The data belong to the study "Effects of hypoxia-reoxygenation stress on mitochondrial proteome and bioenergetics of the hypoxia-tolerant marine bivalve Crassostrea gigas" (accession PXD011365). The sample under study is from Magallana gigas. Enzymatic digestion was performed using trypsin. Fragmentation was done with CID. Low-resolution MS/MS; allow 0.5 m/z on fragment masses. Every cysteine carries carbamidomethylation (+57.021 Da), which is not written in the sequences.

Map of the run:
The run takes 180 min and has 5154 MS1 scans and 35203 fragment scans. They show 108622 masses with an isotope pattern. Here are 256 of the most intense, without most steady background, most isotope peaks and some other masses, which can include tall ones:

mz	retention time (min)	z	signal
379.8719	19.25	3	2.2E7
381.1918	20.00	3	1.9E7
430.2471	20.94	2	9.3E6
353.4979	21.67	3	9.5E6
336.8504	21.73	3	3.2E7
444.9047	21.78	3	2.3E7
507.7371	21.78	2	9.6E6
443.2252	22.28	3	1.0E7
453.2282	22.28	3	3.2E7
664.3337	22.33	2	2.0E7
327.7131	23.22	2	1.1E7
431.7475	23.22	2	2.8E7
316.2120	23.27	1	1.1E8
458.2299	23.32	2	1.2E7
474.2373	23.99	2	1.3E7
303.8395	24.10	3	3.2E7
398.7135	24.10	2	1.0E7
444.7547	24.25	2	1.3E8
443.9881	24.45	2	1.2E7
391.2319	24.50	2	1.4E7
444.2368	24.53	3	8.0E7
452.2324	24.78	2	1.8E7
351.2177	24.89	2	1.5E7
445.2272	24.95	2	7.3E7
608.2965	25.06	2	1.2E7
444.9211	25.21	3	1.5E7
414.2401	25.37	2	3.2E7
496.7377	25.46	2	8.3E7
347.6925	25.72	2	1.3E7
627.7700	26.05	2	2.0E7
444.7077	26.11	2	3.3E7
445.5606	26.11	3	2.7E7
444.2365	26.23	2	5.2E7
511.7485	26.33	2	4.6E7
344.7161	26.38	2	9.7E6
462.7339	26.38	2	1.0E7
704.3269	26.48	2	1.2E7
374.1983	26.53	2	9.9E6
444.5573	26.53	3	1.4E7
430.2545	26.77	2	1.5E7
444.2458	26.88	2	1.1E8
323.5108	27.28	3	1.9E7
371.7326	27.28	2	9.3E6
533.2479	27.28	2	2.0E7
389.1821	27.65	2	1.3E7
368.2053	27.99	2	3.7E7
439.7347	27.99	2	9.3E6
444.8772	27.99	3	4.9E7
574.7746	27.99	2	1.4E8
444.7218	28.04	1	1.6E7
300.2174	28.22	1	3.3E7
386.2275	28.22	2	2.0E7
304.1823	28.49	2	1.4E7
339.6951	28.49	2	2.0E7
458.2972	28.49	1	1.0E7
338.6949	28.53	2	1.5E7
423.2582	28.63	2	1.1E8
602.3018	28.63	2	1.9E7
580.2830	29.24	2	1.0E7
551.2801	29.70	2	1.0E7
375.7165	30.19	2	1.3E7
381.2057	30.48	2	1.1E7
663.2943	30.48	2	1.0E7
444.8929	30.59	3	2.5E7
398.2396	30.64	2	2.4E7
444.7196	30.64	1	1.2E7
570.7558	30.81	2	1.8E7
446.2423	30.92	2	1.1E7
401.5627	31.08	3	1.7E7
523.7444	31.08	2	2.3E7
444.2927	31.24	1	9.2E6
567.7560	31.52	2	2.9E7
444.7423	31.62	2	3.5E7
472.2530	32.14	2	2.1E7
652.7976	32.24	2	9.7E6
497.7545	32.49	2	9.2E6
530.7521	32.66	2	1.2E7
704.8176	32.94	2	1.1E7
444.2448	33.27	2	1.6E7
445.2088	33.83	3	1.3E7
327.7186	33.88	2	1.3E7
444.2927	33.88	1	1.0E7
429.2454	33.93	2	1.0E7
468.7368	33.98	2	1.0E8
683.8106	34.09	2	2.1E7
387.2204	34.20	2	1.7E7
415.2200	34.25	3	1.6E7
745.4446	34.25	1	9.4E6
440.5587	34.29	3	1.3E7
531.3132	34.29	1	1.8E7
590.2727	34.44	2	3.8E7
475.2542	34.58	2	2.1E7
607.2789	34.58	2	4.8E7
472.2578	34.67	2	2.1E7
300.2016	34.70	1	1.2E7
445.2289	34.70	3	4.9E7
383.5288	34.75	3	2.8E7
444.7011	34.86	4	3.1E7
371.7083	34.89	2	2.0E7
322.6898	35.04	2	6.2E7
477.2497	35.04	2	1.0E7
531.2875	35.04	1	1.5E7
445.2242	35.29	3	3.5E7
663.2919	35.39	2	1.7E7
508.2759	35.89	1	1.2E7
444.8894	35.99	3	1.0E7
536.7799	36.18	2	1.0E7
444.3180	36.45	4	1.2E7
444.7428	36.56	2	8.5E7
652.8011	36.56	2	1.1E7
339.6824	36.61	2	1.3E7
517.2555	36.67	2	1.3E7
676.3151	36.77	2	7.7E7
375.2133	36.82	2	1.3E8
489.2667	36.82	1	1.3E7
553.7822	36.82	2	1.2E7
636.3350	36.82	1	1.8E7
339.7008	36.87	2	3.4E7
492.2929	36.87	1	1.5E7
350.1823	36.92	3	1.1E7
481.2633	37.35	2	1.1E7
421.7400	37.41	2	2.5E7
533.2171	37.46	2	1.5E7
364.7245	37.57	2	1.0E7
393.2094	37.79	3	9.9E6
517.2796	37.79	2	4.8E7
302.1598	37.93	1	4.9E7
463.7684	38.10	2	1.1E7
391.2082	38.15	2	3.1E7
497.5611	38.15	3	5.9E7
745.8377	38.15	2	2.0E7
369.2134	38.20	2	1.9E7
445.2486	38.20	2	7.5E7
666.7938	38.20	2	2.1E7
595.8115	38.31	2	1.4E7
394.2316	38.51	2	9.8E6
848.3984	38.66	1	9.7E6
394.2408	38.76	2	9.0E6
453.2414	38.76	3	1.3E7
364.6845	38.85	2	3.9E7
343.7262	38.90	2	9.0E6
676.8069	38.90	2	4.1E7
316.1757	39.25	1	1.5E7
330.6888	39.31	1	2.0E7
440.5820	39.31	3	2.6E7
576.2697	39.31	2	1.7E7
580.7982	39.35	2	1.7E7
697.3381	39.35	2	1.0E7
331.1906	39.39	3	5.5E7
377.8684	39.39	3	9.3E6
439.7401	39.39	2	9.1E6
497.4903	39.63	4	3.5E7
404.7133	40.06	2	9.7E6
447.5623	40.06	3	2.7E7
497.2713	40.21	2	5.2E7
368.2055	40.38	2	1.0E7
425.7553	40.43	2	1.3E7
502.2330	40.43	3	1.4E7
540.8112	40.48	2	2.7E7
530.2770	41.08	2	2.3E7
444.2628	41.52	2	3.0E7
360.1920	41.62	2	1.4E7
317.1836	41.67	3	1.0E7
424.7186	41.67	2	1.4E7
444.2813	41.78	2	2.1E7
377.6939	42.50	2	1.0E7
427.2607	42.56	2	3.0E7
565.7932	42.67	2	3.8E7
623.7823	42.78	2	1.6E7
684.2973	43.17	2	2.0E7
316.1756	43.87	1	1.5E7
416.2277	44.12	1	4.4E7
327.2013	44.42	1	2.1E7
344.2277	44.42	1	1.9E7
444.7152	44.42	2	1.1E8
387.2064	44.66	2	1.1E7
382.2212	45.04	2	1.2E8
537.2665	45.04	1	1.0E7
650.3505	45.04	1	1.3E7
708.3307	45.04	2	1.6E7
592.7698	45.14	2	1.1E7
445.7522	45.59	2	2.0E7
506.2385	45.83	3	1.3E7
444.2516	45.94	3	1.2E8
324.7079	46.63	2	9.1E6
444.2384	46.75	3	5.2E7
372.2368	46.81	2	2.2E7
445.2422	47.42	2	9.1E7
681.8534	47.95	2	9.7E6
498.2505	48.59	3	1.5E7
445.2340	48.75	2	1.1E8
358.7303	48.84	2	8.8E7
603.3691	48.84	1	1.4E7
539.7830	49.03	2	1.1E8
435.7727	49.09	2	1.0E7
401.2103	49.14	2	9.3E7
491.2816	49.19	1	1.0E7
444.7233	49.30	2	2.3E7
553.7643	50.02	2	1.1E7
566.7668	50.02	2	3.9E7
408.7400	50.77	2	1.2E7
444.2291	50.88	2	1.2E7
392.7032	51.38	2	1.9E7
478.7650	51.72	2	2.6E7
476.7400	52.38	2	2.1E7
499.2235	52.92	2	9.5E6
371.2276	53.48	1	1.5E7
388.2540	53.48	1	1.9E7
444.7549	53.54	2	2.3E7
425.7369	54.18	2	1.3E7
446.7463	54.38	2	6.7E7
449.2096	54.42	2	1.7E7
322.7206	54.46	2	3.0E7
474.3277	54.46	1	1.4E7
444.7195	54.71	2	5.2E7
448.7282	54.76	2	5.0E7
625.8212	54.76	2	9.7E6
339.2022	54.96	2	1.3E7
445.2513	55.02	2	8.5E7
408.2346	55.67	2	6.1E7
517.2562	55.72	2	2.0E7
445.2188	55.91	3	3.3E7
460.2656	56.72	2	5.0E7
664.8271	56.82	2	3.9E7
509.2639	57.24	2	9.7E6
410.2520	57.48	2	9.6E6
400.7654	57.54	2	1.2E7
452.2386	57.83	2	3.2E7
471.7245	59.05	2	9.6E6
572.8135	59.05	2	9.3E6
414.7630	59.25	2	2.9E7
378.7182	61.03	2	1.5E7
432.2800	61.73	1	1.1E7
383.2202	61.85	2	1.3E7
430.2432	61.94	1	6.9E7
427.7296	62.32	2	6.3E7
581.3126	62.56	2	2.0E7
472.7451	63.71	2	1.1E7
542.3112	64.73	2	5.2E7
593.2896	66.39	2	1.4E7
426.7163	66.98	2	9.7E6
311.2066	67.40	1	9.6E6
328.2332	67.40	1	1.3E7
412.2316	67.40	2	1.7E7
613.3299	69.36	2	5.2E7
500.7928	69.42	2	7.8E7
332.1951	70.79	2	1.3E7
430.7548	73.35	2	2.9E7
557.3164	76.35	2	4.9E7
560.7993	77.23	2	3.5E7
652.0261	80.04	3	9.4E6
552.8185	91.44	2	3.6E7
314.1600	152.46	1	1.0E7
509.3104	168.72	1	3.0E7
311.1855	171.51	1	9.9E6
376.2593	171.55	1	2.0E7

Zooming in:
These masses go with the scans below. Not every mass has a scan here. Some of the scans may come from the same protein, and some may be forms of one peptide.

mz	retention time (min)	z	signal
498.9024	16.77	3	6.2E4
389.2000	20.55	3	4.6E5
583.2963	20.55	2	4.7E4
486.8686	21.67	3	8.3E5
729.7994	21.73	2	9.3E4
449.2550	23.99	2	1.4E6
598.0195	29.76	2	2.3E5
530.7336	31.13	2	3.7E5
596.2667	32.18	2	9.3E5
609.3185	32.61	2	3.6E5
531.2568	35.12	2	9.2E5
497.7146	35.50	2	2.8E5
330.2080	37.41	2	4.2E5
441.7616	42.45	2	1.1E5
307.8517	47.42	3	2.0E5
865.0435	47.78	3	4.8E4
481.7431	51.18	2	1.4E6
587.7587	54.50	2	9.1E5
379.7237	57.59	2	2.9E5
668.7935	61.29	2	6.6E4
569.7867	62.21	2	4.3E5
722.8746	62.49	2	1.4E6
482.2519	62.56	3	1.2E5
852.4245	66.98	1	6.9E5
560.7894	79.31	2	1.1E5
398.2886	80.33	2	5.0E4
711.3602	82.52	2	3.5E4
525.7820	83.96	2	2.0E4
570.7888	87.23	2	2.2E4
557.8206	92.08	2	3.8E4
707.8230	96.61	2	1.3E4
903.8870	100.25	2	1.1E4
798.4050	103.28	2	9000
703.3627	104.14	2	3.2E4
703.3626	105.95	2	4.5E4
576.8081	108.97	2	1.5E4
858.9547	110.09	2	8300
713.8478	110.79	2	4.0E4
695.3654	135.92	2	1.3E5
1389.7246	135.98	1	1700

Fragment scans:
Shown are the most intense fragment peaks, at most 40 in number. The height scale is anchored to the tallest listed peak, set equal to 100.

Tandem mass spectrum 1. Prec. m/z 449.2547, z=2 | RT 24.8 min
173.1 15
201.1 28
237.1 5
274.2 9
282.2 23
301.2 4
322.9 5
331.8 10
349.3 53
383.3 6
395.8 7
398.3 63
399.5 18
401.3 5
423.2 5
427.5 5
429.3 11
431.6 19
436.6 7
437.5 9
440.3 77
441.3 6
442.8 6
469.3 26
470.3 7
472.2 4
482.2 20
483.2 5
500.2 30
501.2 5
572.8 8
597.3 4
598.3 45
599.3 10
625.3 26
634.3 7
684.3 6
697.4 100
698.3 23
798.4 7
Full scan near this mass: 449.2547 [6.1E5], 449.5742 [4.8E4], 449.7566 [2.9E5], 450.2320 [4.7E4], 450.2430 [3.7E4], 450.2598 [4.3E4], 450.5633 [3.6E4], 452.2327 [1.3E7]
Possible sequences: {"VTVEAPPGK": 0.99}
Protein: Phospholipid scramblase (A0A8W8J213, Magallana gigas)
Fragment assignments:
- 697.4: y7+
- 440.3: prec-H2O++
- 398.3: y4+
- 349.3: y7++
- 598.3: y6+
- 500.2: b5+
- 201.1: b2+
- 469.3: y5+
- 698.3: y7+ iso1
- 282.2: b3-H2O+
- 482.2: b5-H2O+
- 399.5: y4+ iso1
- 173.1: a2+
- 429.3: b4+
- 599.3: y6+ iso1
- 798.4: y8+
- 470.3: y5+ iso1
- 501.2: b5+ iso1
- 401.3: a4+
- 472.2: a5+
- 301.2: y3+
- 597.3: b6+

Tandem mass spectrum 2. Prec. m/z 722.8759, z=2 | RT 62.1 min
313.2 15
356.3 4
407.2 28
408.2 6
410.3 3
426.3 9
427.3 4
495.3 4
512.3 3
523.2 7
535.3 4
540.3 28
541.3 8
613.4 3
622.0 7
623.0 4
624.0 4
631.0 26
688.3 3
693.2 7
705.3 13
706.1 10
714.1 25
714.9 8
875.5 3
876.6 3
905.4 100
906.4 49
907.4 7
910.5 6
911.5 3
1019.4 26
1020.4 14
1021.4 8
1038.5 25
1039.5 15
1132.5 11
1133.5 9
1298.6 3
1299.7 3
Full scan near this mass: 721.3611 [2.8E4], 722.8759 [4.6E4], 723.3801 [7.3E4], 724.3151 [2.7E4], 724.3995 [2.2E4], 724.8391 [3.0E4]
Possible sequences: {"AIQLNPDSAQPYK": 0.99}
Protein: STI1 domain-containing protein (A0A8W8L8F8, Magallana gigas)
Fragment assignments:
- 905.4: y8+
- 906.4: y8+ iso1
- 407.2: y3+
- 540.3: b5+
- 631.0: y11++
- 1019.4: y9+
- 1038.5: b10+
- 714.1: prec-H2O++
- 313.2: b3+
- 1039.5: b10+ iso1
- 1020.4: y9+ iso1
- 1132.5: y10+
- 426.3: b4+
- 1133.5: y10+ iso1
- 541.3: b5+ iso1
- 523.2: b5-NH3+
- 910.5: b9+
- 535.3: y4+
- 512.3: a5+
- 1298.6: b12+
- 1299.7: b12+ iso1
- 911.5: b9+ iso1

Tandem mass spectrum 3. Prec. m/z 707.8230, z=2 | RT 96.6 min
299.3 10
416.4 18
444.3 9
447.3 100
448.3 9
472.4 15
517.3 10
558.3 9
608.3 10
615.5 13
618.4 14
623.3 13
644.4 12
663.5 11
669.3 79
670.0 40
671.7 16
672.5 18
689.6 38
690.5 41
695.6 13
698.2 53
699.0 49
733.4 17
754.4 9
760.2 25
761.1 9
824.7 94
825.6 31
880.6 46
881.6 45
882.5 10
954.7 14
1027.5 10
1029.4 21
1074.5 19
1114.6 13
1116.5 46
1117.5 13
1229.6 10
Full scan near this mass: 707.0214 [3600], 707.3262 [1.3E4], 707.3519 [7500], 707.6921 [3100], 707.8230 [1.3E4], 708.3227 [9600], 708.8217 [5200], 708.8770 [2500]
Possible sequences: {"NALSGSMMAEFEK": 0.75, "APMSFFDTTPSGR at M+1": 0.05}
Protein: Enoyl-CoA hydratase domain-containing protein 1 (CGI_10010258, K1QBE3, Magallana gigas), if the peptide is right
Fragment assignments, taking the likeliest candidate:
- 1116.5: y10+
- 1029.4: y9+
- 1117.5: y10+ iso1
- 615.5: y11++
- 623.3: y5+
- 644.4: b7-NH3+
- 299.3: b3+
- 1229.6: y11+
- 754.4: y6+

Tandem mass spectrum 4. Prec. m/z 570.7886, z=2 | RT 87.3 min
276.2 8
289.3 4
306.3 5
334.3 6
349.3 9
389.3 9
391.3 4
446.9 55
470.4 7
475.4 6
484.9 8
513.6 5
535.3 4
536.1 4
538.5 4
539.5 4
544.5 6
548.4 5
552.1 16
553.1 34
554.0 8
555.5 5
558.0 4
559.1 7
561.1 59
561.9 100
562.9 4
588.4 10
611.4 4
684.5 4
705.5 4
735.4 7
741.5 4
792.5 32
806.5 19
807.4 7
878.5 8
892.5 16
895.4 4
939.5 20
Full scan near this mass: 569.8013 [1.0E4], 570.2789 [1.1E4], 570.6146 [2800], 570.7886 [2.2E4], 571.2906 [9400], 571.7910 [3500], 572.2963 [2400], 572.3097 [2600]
Possible sequences: {"NSFGFINDVK": 0.99}
Protein: Methyltransferase FkbM domain-containing protein (A0A8W8JT30, Magallana gigas)
Fragment assignments:
- 561.9: prec-H2O++
- 553.1: b5+
- 792.5: y7+
- 939.5: y8+
- 588.4: y5+
- 349.3: b3+
- 878.5: b8-NH3+
- 554.0: b5+ iso1
- 735.4: y6+
- 470.4: y8++
- 475.4: y4+
- 535.3: b5-H2O+
- 895.4: b8+

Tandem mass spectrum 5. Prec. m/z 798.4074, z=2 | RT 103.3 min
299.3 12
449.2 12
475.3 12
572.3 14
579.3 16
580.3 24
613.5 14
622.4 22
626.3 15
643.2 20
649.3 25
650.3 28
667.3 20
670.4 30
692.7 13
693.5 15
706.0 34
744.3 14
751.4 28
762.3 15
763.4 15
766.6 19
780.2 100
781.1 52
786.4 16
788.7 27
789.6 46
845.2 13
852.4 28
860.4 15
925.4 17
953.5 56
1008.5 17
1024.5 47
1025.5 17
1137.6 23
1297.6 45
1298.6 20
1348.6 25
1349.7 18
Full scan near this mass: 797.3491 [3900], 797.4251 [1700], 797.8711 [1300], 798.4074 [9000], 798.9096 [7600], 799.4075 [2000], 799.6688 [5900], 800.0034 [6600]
Possible sequences: {"NAICLATTEFNITK": 0.99}
Protein: C2 domain-containing protein (A0A8W8L2T0, Magallana gigas)
Fragment assignments:
- 953.5: y8+
- 1024.5: y9+
- 789.6: prec-H2O++
- 1297.6: y11+
- 706.0: y12++
- 852.4: y7+
- 751.4: y6+
- 649.3: y11++
- 1348.6: b12+
- 1137.6: y10+
- 622.4: y5+
- 1298.6: y11+ iso1
- 643.2: b6+
- 1349.7: b12+ iso1
- 1025.5: y9+ iso1
- 626.3: b6-NH3+
- 572.3: b5+
- 744.3: b7+
- 475.3: y4+
- 299.3: b3+

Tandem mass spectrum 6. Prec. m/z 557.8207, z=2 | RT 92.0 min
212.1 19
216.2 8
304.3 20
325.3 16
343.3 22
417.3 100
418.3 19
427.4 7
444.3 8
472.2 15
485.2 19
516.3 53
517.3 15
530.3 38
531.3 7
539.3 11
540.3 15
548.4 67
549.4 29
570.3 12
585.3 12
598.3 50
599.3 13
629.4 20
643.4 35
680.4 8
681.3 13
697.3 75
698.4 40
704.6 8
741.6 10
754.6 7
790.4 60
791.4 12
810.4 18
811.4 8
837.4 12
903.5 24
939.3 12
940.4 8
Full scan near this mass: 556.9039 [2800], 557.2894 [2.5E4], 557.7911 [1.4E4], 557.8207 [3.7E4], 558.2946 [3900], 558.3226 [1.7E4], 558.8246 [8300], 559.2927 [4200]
Possible sequences: {"PNIFILQNR": 0.99}
Protein: Dynamin-type G domain-containing protein (A0A8W8K731, Magallana gigas)
Fragment assignments:
- 417.3: y3+
- 548.4: prec-H2O++
- 790.4: y6+
- 530.3: y4+
- 643.4: y5+
- 903.5: y7+
- 418.3: y3+ iso1
- 212.1: b2+
- 325.3: b3+
- 472.2: b4+
- 585.3: b5+
- 791.4: y6+ iso1
- 444.3: a4+
- 680.4: b6-H2O+
- 531.3: y4+ iso1

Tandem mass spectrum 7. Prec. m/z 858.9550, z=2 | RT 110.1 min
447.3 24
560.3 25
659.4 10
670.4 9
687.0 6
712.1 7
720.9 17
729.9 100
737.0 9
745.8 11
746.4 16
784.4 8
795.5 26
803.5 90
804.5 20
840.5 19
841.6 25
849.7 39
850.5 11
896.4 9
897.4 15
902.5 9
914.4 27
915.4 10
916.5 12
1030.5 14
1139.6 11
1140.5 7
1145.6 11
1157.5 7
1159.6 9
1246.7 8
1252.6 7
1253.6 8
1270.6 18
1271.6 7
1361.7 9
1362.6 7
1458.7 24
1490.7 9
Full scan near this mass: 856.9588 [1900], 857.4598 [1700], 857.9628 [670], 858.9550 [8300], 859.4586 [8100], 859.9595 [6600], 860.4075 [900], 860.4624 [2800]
Possible sequences: {"LLEDTDNIGSVLSVNK": 0.99}
Protein: 15-hydroxyprostaglandin dehydrogenase [NAD(+)] (A0A8W8HPC3, Magallana gigas)
Fragment assignments:
- 803.5: y8+
- 849.7: prec-H2O++
- 914.4: b8+
- 560.3: y5+
- 447.3: y4+
- 804.5: y8+ iso1
- 1270.6: b12+
- 746.4: y7+
- 897.4: b8-NH3+
- 1030.5: y10+
- 916.5: y9+
- 1145.6: y11+
- 745.8: y14++
- 1139.6: b11-H2O+
- 659.4: y6+
- 915.4: b8+ iso1
- 896.4: b8-H2O+
- 1361.7: y13+
- 1490.7: y14+
- 737.0: y14-H2O++
- 1253.6: b12-NH3+
- 784.4: b7-NH3+
- 1246.7: y12+
- 1252.6: b12-H2O+
- 1157.5: b11+
- 1271.6: b12+ iso1
- 1362.6: y13+ iso1

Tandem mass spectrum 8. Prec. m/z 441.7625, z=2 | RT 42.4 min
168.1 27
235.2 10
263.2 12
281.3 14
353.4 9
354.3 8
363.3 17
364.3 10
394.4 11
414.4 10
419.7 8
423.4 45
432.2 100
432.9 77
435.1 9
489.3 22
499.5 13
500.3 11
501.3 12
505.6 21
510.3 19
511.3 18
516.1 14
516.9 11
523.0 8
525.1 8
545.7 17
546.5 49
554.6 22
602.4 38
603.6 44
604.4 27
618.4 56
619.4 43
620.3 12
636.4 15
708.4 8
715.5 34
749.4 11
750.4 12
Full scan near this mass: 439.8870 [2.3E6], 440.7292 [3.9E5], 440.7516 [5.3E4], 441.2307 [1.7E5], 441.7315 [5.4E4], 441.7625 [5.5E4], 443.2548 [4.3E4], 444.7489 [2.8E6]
Possible sequences: no peptide assigned

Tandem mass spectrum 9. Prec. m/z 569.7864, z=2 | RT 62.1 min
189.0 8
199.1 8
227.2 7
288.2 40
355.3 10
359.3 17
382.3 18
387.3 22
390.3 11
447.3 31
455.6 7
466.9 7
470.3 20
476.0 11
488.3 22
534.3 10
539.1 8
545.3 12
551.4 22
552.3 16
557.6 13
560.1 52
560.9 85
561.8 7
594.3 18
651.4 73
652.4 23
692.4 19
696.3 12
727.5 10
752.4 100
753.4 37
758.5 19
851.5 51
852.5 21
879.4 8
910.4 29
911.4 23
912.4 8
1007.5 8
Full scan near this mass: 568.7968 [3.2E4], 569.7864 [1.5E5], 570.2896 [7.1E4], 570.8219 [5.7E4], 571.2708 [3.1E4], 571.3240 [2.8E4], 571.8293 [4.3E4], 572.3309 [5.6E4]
Possible sequences: {"MGVVTGFGGGTR": 0.99}
Protein: Enoyl-CoA hydratase domain-containing protein 1 (CGI_10010258, K1QBE3, Magallana gigas)
Fragment assignments:
- 752.4: y8+
- 560.9: prec-H2O++
- 651.4: y7+
- 851.5: y9+
- 288.2: b3+
- 753.4: y8+ iso1
- 447.3: y5+
- 652.4: y7+ iso1
- 387.3: b4+
- 488.3: b5+
- 852.5: y9+ iso1
- 470.3: b5-H2O+
- 692.4: b7+
- 594.3: y6+
- 359.3: a4+
- 545.3: b6+
- 390.3: y4+
- 476.0: y10++
- 1007.5: y11+
- 189.0: b2+
- 466.9: y10-H2O++

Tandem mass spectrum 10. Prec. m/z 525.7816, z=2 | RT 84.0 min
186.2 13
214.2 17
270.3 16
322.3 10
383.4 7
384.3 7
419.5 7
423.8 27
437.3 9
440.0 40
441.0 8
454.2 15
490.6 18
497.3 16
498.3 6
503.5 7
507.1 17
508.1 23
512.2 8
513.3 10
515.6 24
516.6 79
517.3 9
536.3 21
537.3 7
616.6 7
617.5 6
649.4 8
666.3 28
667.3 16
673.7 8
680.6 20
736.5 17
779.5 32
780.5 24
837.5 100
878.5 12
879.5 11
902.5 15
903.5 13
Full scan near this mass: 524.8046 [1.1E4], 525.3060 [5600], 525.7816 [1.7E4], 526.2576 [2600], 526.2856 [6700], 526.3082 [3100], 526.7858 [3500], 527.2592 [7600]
Possible sequences: {"NVTSIVDFR": 0.99}
Protein: protein-tyrosine-phosphatase (A0A8W8I9F7, Magallana gigas)
Fragment assignments:
- 837.5: y7+
- 516.6: prec-H2O++
- 536.3: y4+
- 736.5: y6+
- 214.2: b2+
- 497.3: b5-H2O+
- 186.2: a2+
- 322.3: y2+
- 437.3: y3+
- 649.4: y5+
- 537.3: y4+ iso1
- 419.5: y7++

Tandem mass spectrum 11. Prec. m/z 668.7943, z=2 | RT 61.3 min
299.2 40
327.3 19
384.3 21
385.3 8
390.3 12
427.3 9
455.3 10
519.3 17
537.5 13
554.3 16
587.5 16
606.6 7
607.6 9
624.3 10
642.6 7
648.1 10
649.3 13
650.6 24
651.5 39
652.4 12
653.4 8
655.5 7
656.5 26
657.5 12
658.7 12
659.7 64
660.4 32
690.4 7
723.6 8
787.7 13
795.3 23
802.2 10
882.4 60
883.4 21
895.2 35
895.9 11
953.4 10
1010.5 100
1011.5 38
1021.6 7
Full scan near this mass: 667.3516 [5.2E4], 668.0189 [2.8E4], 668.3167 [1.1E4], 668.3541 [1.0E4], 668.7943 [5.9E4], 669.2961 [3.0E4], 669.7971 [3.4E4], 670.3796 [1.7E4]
Possible sequences: {"YYGASEFETNR": 0.99}
Protein: ATP-binding cassette sub-family B member 6 (A0A8W8M8S6, Magallana gigas)
Fragment assignments:
- 1010.5: y9+
- 659.7: prec-H2O++
- 882.4: y7+
- 299.2: a2+
- 1011.5: y9+ iso1
- 795.3: y6+
- 384.3: b3+
- 883.4: y7+ iso1
- 327.3: b2+
- 519.3: y4+
- 587.5: y10++
- 649.3: y5-NH3+
- 390.3: y3+
- 953.4: y8+
- 455.3: b4+
- 427.3: a4+
- 385.3: b3+ iso1

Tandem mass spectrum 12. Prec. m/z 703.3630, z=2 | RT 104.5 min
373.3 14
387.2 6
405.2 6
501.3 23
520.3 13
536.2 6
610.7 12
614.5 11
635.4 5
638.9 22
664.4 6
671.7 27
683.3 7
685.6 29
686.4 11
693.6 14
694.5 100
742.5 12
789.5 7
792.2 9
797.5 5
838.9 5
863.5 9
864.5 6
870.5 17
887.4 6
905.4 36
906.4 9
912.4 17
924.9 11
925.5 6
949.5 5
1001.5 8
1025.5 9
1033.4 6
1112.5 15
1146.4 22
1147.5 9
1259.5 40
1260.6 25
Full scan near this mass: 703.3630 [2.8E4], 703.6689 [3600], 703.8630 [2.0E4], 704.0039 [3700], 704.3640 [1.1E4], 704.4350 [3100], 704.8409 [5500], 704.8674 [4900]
Possible sequences: {"[+42.0106]-SQM[+15.9949]MQQLQLLK": 0.98}
Protein: STI1 domain-containing protein (A0A8W8L8F8, Magallana gigas)
Fragment assignments:
- 694.5: prec-H2O++
- 1259.5: b10+
- 905.4: b7+
- 1260.6: b10+ iso1
- 501.3: y4+
- 638.9: y10++
- 1146.4: b9+
- 870.5: y7+
- 373.3: y3+
- 742.5: y6+
- 614.5: y5+
- 906.4: b7+ iso1
- 792.2: b6+
- 1147.5: b9+ iso1
- 1001.5: y8+
- 387.2: b3-H2O+
- 405.2: b3+
- 1033.4: b8+
- 536.2: b4+
- 887.4: b7-H2O+
- 664.4: b5+

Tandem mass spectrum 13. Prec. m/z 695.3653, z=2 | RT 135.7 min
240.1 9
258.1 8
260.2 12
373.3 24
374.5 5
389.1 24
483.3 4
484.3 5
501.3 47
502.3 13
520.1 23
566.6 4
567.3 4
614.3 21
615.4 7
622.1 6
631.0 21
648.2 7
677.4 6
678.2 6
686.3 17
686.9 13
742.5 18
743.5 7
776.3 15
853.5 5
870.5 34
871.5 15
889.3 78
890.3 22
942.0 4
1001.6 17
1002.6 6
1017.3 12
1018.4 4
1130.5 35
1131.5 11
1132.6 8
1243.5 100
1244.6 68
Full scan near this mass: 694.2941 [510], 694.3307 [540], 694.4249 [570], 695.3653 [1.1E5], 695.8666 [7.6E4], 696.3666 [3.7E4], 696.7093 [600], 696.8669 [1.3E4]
Against scan 12, the neutral mass is about 16.00 Da lighter. Shared peaks include scan 12's y3+, y4+, y5+, y6+, y7+ and y8+. Shifted by that mass: scan 12's b3+ to 389.1, b4+ to 520.1, b5+ to 648.2, b6+ to 776.3, b7+ to 889.3.
Possible sequences: {"[+42.0106]-SQMMQQLQLLK": 0.99}
Protein: STI1 domain-containing protein (A0A8W8L8F8, Magallana gigas)
Fragment assignments:
- 1243.5: b10+
- 889.3: b7+
- 1244.6: b10+ iso1
- 501.3: y4+
- 1130.5: b9+
- 870.5: y7+
- 389.1: b3+
- 373.3: y3+
- 520.1: b4+
- 890.3: b7+ iso1
- 631.0: y10++
- 614.3: y5+
- 742.5: y6+
- 1001.6: y8+
- 686.3: prec-H2O++
- 776.3: b6+
- 871.5: y7+ iso1
- 502.3: y4+ iso1
- 1017.3: b8+
- 260.2: y2+
- 1131.5: b9+ iso1
- 240.1: b2-H2O+
- 258.1: b2+
- 743.5: y6+ iso1
- 615.4: y5+ iso1
- 648.2: b5+
- 1002.6: y8+ iso1
- 853.5: y7-NH3+
- 374.5: y3+ iso1
- 484.3: y4-NH3+
- 483.3: y4-H2O+
- 567.3: y9++
- 1018.4: b8+ iso1

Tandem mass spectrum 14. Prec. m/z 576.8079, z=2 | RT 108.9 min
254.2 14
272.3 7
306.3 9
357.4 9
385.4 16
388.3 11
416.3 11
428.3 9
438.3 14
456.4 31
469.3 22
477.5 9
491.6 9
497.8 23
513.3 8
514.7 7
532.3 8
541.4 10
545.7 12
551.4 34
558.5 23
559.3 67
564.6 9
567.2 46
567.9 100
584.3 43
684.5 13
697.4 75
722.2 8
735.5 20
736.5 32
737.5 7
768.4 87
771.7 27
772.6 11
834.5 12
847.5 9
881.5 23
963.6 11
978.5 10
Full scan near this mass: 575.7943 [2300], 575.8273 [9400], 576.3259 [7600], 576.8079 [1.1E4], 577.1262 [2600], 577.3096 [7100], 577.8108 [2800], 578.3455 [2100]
Possible sequences: {"GTLLALDYMR": 0.99}
Protein: 15-hydroxyprostaglandin dehydrogenase [NAD(+)] (A0A8W8HPC3, Magallana gigas)
Fragment assignments:
- 567.9: prec-H2O++
- 768.4: y6+
- 697.4: y5+
- 584.3: y4+
- 551.4: b6-H2O+
- 456.4: b5+
- 497.8: y8++
- 881.5: y7+
- 469.3: y3+
- 385.4: b4+
- 254.2: b3-H2O+
- 438.3: b5-H2O+
- 684.5: b7+
- 978.5: b9+
- 541.4: a6+
- 357.4: a4+
- 428.3: a5+
- 306.3: y2+
- 847.5: b8+
- 272.3: b3+

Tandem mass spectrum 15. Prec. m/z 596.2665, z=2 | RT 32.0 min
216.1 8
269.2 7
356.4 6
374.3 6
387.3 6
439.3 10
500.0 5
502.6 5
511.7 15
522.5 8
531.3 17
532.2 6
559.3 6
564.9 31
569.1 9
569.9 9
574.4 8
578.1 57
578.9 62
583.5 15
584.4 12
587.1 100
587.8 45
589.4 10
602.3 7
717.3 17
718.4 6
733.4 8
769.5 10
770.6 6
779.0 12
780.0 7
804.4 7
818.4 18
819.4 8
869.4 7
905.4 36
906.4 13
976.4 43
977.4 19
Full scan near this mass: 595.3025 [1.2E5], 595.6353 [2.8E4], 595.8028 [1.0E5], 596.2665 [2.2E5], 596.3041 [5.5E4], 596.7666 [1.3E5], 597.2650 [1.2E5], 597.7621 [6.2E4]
Possible sequences: unassigned

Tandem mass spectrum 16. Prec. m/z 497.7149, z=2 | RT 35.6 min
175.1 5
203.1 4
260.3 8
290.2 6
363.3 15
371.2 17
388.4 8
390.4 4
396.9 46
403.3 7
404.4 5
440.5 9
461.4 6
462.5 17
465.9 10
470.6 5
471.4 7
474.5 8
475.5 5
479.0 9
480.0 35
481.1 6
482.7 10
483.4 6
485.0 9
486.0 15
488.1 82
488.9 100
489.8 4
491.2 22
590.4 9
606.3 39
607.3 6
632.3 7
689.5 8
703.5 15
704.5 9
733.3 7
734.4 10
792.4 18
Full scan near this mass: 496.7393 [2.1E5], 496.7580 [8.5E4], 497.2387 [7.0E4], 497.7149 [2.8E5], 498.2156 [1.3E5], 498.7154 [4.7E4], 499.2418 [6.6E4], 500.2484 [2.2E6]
Possible sequences: {"DSWDQSTR": 0.99}
Protein: C2 domain-containing protein (A0A8W8L2T0, Magallana gigas)
Fragment assignments:
- 488.9: prec-H2O++
- 396.9: y6++
- 606.3: y5+
- 491.2: y4+
- 792.4: y6+
- 371.2: b3-H2O+
- 363.3: y3+
- 440.5: y7++
- 632.3: b5+
- 607.3: y5+ iso1
- 203.1: b2+

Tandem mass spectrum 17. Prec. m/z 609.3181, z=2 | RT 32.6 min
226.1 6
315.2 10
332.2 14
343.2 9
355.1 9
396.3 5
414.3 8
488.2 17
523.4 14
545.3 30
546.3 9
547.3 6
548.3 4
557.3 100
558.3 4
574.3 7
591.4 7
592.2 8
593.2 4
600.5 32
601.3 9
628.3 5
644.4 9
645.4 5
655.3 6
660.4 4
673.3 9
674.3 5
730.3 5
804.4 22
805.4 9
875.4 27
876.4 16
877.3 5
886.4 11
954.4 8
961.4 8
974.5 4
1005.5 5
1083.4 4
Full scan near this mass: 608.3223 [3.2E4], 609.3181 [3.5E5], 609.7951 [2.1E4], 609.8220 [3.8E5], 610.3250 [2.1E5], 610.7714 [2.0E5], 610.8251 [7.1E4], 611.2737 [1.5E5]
Possible sequences: {"ATAVACVGGVNAK": 0.99}
Protein: a variant or close relative of DUF1446 domain-containing protein (A0A8W8LBU8, Magallana gigas)
Fragment assignments:
- 600.5: prec-H2O++
- 545.3: y6+
- 875.4: y9+
- 804.4: y8+
- 488.2: y5+
- 876.4: y9+ iso1
- 332.2: y3+
- 523.4: y11++
- 886.4: b10+
- 315.2: a4+
- 673.3: b7+
- 644.4: y7+
- 343.2: b4+
- 805.4: y8+ iso1
- 546.3: y6+ iso1
- 414.3: b5+
- 574.3: b6+
- 226.1: b3-H2O+
- 655.3: b7-H2O+
- 674.3: b7+ iso1
- 396.3: b5-H2O+
- 645.4: y7+ iso1
- 730.3: b8+
- 974.5: y10+

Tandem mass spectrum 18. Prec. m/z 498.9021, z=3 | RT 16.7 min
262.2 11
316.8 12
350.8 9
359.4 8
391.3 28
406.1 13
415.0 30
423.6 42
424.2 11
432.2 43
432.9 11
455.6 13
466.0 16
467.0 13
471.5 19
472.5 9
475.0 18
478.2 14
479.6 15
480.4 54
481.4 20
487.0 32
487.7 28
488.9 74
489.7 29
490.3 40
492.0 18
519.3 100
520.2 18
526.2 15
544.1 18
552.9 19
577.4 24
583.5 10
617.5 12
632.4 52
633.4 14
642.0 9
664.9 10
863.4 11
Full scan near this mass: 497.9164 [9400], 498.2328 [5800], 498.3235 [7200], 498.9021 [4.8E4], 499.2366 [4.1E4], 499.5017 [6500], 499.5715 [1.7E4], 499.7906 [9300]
Possible sequences: {"SPHSPNNELQESR": 0.90}
Protein: BCL2/adenovirus E1B 19 kDa protein-interacting protein 3 (CGI_10006432, K1RL95, Magallana gigas)
Fragment assignments:
- 519.3: y4+
- 488.9: b9++
- 632.4: y5+
- 432.2: b8++
- 391.3: y3+
- 552.9: b10++
- 520.2: y4+ iso1
- 544.1: y9++ or b10-H2O++
- 633.4: y5+ iso1
- 617.5: b11++
- 316.8: y5++
- 262.2: y2+
- 863.4: b8+

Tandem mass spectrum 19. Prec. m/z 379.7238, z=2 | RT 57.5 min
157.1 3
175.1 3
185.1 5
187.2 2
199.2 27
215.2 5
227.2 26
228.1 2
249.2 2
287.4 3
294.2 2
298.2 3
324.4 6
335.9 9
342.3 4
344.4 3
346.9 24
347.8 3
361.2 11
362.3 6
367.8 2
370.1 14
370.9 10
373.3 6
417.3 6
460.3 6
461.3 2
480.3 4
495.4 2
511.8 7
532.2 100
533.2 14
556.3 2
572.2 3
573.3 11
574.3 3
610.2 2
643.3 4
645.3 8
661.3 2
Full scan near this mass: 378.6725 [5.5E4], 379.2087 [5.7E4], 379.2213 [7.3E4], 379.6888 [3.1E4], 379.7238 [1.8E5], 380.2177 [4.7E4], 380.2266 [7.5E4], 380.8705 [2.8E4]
Possible sequences: unassigned

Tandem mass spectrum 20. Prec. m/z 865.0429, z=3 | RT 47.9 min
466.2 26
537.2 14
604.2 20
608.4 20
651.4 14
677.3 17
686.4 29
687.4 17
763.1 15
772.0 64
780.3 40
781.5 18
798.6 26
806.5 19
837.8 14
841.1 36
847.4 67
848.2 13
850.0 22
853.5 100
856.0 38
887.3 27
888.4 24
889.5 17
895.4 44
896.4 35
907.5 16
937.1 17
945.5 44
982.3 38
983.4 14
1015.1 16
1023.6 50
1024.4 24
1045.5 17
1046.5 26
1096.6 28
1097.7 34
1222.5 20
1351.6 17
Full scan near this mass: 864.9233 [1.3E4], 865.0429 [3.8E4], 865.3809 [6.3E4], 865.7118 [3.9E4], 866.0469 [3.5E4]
Possible sequences: {"EAAEM[+15.9949]GVVNHSVEQNSDGDAAYQR": 0.90}
Protein: Methylglutaconyl-CoA hydratase, mitochondrial (A0A8W8M0Q4, Magallana gigas)
Fragment assignments:
- 1023.6: y19++
- 945.5: y17++
- 895.4: y8+
- 780.3: y7+
- 982.3: y9+
- 841.1: b16-H2O++
- 1096.6: y10+
- 798.6: y22+++
- 466.2: y3+
- 850.0: b16++
- 608.4: y5+
- 1222.5: b12-H2O+
- 806.5: b15++
- 781.5: y7+ iso1
- 1351.6: b13-H2O+
- 677.3: y12++
- 907.5: b17++
- 983.4: y9+ iso1
- 537.2: y4+

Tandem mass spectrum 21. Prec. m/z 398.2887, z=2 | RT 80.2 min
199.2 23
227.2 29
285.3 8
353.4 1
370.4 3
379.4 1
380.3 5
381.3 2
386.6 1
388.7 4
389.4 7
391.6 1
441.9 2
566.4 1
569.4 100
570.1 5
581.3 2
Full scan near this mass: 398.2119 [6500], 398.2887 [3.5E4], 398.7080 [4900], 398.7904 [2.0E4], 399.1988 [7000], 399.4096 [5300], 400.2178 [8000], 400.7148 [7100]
Possible sequences: unidentified

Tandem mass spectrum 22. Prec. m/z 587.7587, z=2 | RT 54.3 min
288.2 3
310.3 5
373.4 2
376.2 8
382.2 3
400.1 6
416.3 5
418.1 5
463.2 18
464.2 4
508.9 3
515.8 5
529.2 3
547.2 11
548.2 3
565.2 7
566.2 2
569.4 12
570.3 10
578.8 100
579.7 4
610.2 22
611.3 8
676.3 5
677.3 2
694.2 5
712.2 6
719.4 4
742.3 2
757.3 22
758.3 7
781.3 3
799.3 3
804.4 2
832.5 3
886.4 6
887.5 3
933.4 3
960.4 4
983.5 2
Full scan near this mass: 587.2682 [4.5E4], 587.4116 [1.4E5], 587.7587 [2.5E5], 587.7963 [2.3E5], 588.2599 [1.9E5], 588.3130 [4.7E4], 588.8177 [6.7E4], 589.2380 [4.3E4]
Possible sequences: {"SGGSEFFSGSGR": 0.99}
Protein: Enoyl-CoA hydratase domain-containing protein 1 (CGI_10010258, K1QBE3, Magallana gigas)
Fragment assignments:
- 578.8: prec-H2O++
- 610.2: y6+
- 757.3: y7+
- 463.2: y5+
- 547.2: b6-H2O+
- 376.2: y4+
- 611.3: y6+ iso1
- 565.2: b6+
- 758.3: y7+ iso1
- 712.2: b7+
- 400.1: b5-H2O+
- 886.4: y8+
- 418.1: b5+
- 694.2: b7-H2O+
- 515.8: y10++
- 464.2: y5+ iso1
- 799.3: b8+
- 548.2: b6-H2O+ iso1
- 781.3: b8-H2O+
- 887.5: y8+ iso1
- 566.2: b6+ iso1

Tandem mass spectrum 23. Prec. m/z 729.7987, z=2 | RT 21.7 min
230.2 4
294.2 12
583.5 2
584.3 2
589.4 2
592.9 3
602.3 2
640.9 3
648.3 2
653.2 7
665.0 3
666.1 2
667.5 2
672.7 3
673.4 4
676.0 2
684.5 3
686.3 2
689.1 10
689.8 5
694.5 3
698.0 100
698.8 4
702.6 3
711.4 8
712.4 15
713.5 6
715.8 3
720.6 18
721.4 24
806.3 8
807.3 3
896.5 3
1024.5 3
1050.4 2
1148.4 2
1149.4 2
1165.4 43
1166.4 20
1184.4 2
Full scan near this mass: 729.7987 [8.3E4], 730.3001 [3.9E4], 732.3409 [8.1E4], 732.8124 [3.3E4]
Possible sequences: {"NCCGASRPFDM[+15.9949]K": 0.99}
Protein: Phospholipid scramblase (A0A8W8J213, Magallana gigas)
Fragment assignments:
- 1165.4: b10+
- 1166.4: b10+ iso1
- 720.6: prec-H2O++
- 294.2: y2+
- 806.3: b7+
- 653.2: y5+
- 896.5: y7+
- 807.3: b7+ iso1
- 592.9: y10++
- 1024.5: y9+
- 1184.4: y10+
- 1148.4: b10-NH3+
- 1050.4: b9+
- 1149.4: b10-NH3+ iso1

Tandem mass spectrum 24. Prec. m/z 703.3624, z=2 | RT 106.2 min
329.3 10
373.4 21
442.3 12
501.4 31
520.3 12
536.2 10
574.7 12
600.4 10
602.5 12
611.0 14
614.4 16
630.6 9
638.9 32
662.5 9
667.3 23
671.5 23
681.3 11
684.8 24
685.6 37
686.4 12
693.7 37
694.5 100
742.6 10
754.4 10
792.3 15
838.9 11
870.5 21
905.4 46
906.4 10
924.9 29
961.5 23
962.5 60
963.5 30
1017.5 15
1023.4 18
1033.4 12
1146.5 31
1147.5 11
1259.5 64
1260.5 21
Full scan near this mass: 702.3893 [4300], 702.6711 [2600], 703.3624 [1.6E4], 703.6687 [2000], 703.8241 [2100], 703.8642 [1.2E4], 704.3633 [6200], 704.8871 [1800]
The same precursor as scan 12, but 2 min later. A modification may sit on another residue here, which would move the fragments between the two sites. Shared peaks include scan 12's b9+, b10+, y3+, y4+, y5+, y6+, y7+ and y10++.
Possible sequences: {"[+42.0106]-SQMM[+15.9949]QQLQLLK": 0.98}
Protein: STI1 domain-containing protein (A0A8W8L8F8, Magallana gigas)
Fragment assignments:
- 694.5: prec-H2O++
- 1259.5: b10+
- 905.4: b7+
- 638.9: y10++
- 1146.5: b9+
- 501.4: y4+
- 870.5: y7+
- 1260.5: b10+ iso1
- 373.4: y3+
- 614.4: y5+
- 792.3: b6+
- 1017.5: y8+
- 1033.4: b8+
- 1147.5: b9+ iso1
- 742.6: y6+
- 536.2: b4+
- 906.4: b7+ iso1

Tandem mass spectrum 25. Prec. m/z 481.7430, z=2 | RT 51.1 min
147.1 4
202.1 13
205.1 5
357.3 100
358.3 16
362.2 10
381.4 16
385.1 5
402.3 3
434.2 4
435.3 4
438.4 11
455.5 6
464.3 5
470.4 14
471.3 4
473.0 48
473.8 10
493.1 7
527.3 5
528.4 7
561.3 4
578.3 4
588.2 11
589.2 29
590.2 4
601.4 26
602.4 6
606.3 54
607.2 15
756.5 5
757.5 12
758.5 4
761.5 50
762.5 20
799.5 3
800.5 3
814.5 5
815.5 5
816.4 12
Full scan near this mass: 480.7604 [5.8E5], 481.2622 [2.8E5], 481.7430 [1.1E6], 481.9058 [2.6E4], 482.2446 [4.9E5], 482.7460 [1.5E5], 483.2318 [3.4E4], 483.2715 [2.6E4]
Possible sequences: {"SNCMIPIK": 0.99}
Protein: Tetraspanin (A0A8W8KNE5, Magallana gigas)
Fragment assignments:
- 357.3: y3+
- 606.3: b5+
- 761.5: y6+
- 473.0: prec-H2O++
- 589.2: b5-NH3+
- 601.4: y5+
- 762.5: y6+ iso1
- 358.3: y3+ iso1
- 381.4: y6++
- 607.2: b5+ iso1
- 470.4: y4+
- 202.1: b2+
- 816.4: b7+
- 588.2: b5-H2O+
- 438.4: y7++
- 362.2: b3+
- 493.1: b4+
- 602.4: y5+ iso1
- 471.3: y4+ iso1
- 578.3: a5+
- 590.2: b5-NH3+ iso1
- 147.1: y1+
- 799.5: b7-NH3+

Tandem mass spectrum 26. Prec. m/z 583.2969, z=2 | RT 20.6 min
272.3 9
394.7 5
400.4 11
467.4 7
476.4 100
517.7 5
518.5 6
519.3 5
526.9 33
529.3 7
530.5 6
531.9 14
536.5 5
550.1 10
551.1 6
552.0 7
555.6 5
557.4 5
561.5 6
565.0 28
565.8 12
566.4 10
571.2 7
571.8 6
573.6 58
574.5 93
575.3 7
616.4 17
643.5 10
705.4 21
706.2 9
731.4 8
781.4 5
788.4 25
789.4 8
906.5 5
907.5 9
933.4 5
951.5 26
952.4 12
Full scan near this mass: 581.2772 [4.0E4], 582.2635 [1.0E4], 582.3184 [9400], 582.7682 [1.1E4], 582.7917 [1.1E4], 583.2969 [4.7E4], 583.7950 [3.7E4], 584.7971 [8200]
Possible sequences: {"LTYGDSEKPR": 0.99}
Protein: Large ribosomal subunit protein mL45 (CGI_10018433, K1QK51, Magallana gigas)
Fragment assignments:
- 476.4: y8++
- 574.5: prec-H2O++
- 526.9: y9++
- 951.5: y8+
- 788.4: y7+
- 616.4: y5+
- 952.4: y8+ iso1
- 400.4: y3+
- 272.3: y2+
- 731.4: y6+
- 789.4: y7+ iso1
- 529.3: y4+
- 933.4: y8-H2O+
- 394.7: y7++

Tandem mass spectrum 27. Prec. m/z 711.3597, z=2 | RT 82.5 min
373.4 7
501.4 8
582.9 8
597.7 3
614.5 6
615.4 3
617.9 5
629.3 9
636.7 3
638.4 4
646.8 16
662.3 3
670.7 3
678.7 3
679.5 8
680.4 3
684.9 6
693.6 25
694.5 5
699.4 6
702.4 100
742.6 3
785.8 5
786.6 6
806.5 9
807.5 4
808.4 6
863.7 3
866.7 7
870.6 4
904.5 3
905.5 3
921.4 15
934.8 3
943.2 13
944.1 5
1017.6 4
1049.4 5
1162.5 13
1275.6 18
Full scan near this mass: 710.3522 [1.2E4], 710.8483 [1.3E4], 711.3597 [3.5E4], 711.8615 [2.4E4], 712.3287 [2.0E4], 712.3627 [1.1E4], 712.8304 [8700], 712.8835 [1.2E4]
Against scan 12, the neutral mass is about 15.99 Da heavier. Shared peaks include scan 12's y3+, y4+, y5+, y6+ and y7+. Shifted by that mass: that scan's b6+ to 808.4, b7+ to 921.4, b8+ to 1049.4, b9+ to 1162.5, b10+ to 1275.6.
Possible sequences: {"[+42.0106]-SQM[+15.9949]M[+15.9949]QQLQLLK": 0.99}
Protein: STI1 domain-containing protein (A0A8W8L8F8, Magallana gigas)
Fragment assignments:
- 702.4: prec-H2O++
- 1275.6: b10+
- 646.8: y10++
- 921.4: b7+
- 1162.5: b9+
- 582.9: y9++
- 501.4: y4+
- 373.4: y3+
- 614.5: y5+
- 808.4: b6+
- 1049.4: b8+
- 870.6: y7+
- 1017.6: y8+
- 742.6: y6+
- 615.4: y5+ iso1
- 662.3: b5-H2O+
- 904.5: b7-NH3+

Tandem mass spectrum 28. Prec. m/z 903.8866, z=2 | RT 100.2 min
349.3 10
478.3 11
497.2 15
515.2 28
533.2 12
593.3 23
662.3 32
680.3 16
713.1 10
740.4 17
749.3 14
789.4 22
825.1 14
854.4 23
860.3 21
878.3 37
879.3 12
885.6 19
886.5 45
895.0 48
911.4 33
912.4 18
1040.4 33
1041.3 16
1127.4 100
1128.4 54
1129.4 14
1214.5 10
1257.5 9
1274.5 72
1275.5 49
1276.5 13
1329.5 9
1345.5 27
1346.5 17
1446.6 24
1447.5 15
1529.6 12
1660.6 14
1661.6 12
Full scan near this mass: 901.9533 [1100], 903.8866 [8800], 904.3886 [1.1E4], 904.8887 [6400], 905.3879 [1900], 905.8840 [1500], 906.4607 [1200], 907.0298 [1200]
Possible sequences: {"SAAMTAFSEGNFDEAMK": 0.99}
Protein: STI1 domain-containing protein (A0A8W8L8F8, Magallana gigas)
Fragment assignments:
- 1127.4: y10+
- 1274.5: y11+
- 1128.4: y10+ iso1
- 1275.5: y11+ iso1
- 895.0: prec-H2O++
- 878.3: b9-H2O+
- 911.4: y8+
- 1040.4: y9+
- 662.3: b7-H2O+
- 515.2: b6-H2O+
- 1345.5: y12+
- 1446.6: y13+
- 854.4: y7+
- 593.3: y5+
- 789.4: y14++
- 860.3: y16++
- 912.4: y8+ iso1
- 1346.5: y12+ iso1
- 740.4: y6+
- 680.3: b7+
- 1041.3: y9+ iso1
- 1447.5: y13+ iso1
- 749.3: b8-H2O+
- 1660.6: b16+
- 825.1: y15++
- 879.3: b9-H2O+ iso1
- 533.2: b6+
- 1661.6: b16+ iso1
- 1529.6: b15+
- 478.3: y4+
- 1214.5: b12+
- 349.3: y3+
- 1329.5: b13+
- 1257.5: y11-NH3+

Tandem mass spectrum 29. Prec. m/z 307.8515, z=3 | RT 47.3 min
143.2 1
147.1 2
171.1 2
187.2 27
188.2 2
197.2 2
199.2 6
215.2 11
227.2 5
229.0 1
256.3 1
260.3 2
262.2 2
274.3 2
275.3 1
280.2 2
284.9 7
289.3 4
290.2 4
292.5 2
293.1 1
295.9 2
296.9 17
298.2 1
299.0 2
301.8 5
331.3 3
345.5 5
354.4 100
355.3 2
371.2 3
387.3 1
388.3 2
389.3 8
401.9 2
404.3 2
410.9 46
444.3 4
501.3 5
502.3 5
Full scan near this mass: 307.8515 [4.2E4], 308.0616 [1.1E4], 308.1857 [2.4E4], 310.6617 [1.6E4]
Possible sequences: {"TLDGFIKK": 0.99}
Protein: Dynamin-type G domain-containing protein (A0A8W8K731, Magallana gigas)
Fragment assignments:
- 354.4: y6++
- 410.9: y7++
- 187.2: a2+
- 296.9: y5++
- 215.2: b2+

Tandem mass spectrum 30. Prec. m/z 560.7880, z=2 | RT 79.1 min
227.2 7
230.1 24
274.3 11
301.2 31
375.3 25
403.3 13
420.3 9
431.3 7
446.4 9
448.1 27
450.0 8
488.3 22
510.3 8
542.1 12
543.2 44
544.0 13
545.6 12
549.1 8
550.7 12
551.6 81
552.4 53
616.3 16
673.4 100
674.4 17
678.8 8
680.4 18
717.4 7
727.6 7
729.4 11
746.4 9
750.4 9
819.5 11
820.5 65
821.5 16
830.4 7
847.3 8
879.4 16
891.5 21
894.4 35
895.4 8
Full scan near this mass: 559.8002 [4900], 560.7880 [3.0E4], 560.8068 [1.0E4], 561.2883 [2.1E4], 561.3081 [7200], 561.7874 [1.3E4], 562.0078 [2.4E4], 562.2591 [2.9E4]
Possible sequences: {"DNAFGQLTVR": 0.99}
Protein: Large ribosomal subunit protein mL45 (CGI_10018433, K1QK51, Magallana gigas)
Fragment assignments:
- 673.4: y6+
- 551.6: prec-H2O++
- 820.5: y7+
- 301.2: b3+
- 448.1: b4+
- 375.3: y3+
- 230.1: b2+
- 488.3: y4+
- 891.5: y8+
- 674.4: y6+ iso1
- 616.3: y5+
- 821.5: y7+ iso1
- 274.3: y2+
- 819.5: a8+
- 729.4: b7-NH3+
- 446.4: y8++
- 746.4: b7+
- 420.3: a4+
- 847.3: b8+
- 431.3: b4-NH3+
- 830.4: b8-NH3+

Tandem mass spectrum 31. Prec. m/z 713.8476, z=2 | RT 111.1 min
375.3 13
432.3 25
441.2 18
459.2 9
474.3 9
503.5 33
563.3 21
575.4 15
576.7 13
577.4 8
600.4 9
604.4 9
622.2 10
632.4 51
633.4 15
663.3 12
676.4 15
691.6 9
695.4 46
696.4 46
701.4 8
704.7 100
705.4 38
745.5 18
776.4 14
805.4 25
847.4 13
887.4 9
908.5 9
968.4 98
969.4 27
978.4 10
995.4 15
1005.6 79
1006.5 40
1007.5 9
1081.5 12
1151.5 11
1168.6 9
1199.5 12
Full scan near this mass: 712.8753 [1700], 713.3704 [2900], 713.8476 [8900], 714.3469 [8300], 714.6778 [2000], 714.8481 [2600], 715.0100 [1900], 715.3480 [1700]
Possible sequences: {"SGNSLYELMGVEK": 0.99}
Protein: DnaJ-like protein subfamily C member 5 (CGI_10020733, K1QRB9, Magallana gigas)
Fragment assignments:
- 704.7: prec-H2O++
- 968.4: y8+
- 969.4: y8+ iso1
- 432.3: y4+
- 805.4: y7+
- 563.3: y5+
- 441.2: b5-H2O+
- 676.4: y6+
- 995.4: b9+
- 847.4: b8-NH3+
- 375.3: y3+
- 1081.5: y9+
- 1151.5: b11+
- 978.4: b9-NH3+
- 622.2: b6+
- 459.2: b5+
- 1168.6: y10+

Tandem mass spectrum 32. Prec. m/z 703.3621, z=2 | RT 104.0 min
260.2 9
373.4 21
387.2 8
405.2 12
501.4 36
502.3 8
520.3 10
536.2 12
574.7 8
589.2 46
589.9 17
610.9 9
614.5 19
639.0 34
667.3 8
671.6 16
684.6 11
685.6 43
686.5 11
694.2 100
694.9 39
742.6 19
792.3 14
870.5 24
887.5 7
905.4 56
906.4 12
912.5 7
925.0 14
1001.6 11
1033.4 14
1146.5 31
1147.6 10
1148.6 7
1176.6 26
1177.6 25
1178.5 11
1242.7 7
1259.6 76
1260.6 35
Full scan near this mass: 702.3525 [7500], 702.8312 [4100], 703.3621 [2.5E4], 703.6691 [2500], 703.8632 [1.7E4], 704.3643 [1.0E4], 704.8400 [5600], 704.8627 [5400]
The same precursor as scan 24, but 2 min earlier. A modification may sit on another residue here, which would move the fragments between the two sites. Recurring here: scan 24's b9+, b10+, y3+, y4+, y5+, y6+, y7+ and y10++.
Possible sequences: {"[+42.0106]-SQM[+15.9949]MQQLQLLK": 0.95}
Protein: STI1 domain-containing protein (A0A8W8L8F8, Magallana gigas)
Fragment assignments:
- 694.2: prec-H2O++
- 1259.6: b10+
- 905.4: b7+
- 501.4: y4+
- 1260.6: b10+ iso1
- 639.0: y10++
- 1146.5: b9+
- 870.5: y7+
- 373.4: y3+
- 614.5: y5+
- 742.6: y6+
- 792.3: b6+
- 1033.4: b8+
- 536.2: b4+
- 906.4: b7+ iso1
- 405.2: b3+
- 1001.6: y8+
- 1147.6: b9+ iso1
- 260.2: y2+
- 502.3: y4+ iso1
- 387.2: b3-H2O+
- 1242.7: b10-NH3+
- 887.5: b7-H2O+

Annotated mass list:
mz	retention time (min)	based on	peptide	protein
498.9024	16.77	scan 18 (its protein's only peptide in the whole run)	SPHSPNNELQESR	BCL2/adenovirus E1B 19 kDa protein-interacting protein 3 (K1RL95) (rests on one peptide)
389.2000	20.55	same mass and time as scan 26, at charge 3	LTYGDSEKPR	Large ribosomal subunit protein mL45 (K1QK51)
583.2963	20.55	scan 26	LTYGDSEKPR	Large ribosomal subunit protein mL45 (K1QK51)
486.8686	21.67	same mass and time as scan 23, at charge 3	NCCGASRPFDM[+15.9949]K	Phospholipid scramblase (A0A8W8J213)
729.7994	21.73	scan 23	NCCGASRPFDM[+15.9949]K	Phospholipid scramblase (A0A8W8J213)
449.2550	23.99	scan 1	VTVEAPPGK	Phospholipid scramblase (A0A8W8J213)
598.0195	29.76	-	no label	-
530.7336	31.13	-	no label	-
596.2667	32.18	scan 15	no label	-
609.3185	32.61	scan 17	ATAVACVGGVNAK	a variant or close relative of DUF1446 domain-containing protein (A0A8W8LBU8)
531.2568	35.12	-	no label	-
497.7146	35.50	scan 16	DSWDQSTR	C2 domain-containing protein (A0A8W8L2T0)
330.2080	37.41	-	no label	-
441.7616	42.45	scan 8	no label	-
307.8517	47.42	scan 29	TLDGFIKK	Dynamin-type G domain-containing protein (A0A8W8K731)
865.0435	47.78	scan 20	EAAEM[+15.9949]GVVNHSVEQNSDGDAAYQR	Methylglutaconyl-CoA hydratase, mitochondrial (A0A8W8M0Q4)
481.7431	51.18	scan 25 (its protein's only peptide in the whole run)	SNCMIPIK	Tetraspanin (A0A8W8KNE5) (rests on one peptide)
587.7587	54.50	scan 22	SGGSEFFSGSGR	Enoyl-CoA hydratase domain-containing protein 1 (K1QBE3)
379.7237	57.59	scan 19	no label	-
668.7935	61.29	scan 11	YYGASEFETNR	ATP-binding cassette sub-family B member 6 (A0A8W8M8S6)
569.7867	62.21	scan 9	MGVVTGFGGGTR	Enoyl-CoA hydratase domain-containing protein 1 (K1QBE3)
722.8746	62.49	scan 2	AIQLNPDSAQPYK	STI1 domain-containing protein (A0A8W8L8F8)
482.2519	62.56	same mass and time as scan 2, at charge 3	AIQLNPDSAQPYK	STI1 domain-containing protein (A0A8W8L8F8)
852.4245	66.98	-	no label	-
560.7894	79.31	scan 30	DNAFGQLTVR	Large ribosomal subunit protein mL45 (K1QK51)
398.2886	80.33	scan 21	no label	-
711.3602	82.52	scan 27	[+42.0106]-SQM[+15.9949]M[+15.9949]QQLQLLK	STI1 domain-containing protein (A0A8W8L8F8)
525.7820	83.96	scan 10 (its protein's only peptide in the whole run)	NVTSIVDFR	protein-tyrosine-phosphatase (A0A8W8I9F7) (rests on one peptide)
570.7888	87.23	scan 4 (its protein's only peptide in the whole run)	NSFGFINDVK	Methyltransferase FkbM domain-containing protein (A0A8W8JT30) (rests on one peptide)
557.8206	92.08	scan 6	PNIFILQNR	Dynamin-type G domain-containing protein (A0A8W8K731)
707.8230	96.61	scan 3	NALSGSMMAEFEK (uncertain)	Enoyl-CoA hydratase domain-containing protein 1 (K1QBE3), if the peptide is right
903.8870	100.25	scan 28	SAAMTAFSEGNFDEAMK	STI1 domain-containing protein (A0A8W8L8F8)
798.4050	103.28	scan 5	NAICLATTEFNITK	C2 domain-containing protein (A0A8W8L2T0)
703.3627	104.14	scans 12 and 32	[+42.0106]-SQM[+15.9949]MQQLQLLK	STI1 domain-containing protein (A0A8W8L8F8)
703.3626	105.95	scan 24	[+42.0106]-SQMM[+15.9949]QQLQLLK	STI1 domain-containing protein (A0A8W8L8F8)
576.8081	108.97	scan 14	GTLLALDYMR	15-hydroxyprostaglandin dehydrogenase [NAD(+)] (A0A8W8HPC3)
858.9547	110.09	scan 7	LLEDTDNIGSVLSVNK	15-hydroxyprostaglandin dehydrogenase [NAD(+)] (A0A8W8HPC3)
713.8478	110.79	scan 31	SGNSLYELMGVEK	DnaJ-like protein subfamily C member 5 (K1QRB9)
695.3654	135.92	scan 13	[+42.0106]-SQMMQQLQLLK	STI1 domain-containing protein (A0A8W8L8F8)
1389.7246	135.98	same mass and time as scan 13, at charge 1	[+42.0106]-SQMMQQLQLLK	STI1 domain-containing protein (A0A8W8L8F8)

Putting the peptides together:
- Scans 1 and 23: 2 peptides of Phospholipid scramblase (A0A8W8J213, Magallana gigas). These scans cover residues 104-115 and 145-153 of its 270 residues.
- Scans 2, 12, 13, 24, 27, 28 and 32: 3 peptides of STI1 domain-containing protein (A0A8W8L8F8, Magallana gigas). These scans cover residues 2-12, 121-137 and 176-188 of its 427 residues.
- Scans 5 and 16: 2 peptides of C2 domain-containing protein (A0A8W8L2T0, Magallana gigas). These scans cover residues 72-79 and 255-268 of its 763 residues.
- Scans 6 and 29: 2 peptides of Dynamin-type G domain-containing protein (A0A8W8K731, Magallana gigas). These scans cover residues 244-252 and 754-761 of its 768 residues.
- Scans 7 and 14: 2 peptides of 15-hydroxyprostaglandin dehydrogenase [NAD(+)] (A0A8W8HPC3, Magallana gigas). These scans cover residues 113-122 and 225-240 of its 253 residues.
- Scans 9 and 22: 2 peptides of Enoyl-CoA hydratase domain-containing protein 1 (CGI_10010258, K1QBE3, Magallana gigas). These scans cover residues 30-41 and 175-186 of its 293 residues. Scan 3 may belong here too.
- Scans 26 and 30: 2 peptides of Large ribosomal subunit protein mL45 (CGI_10018433, K1QK51, Magallana gigas). These scans cover residues 248-257 and 273-282 of its 379 residues.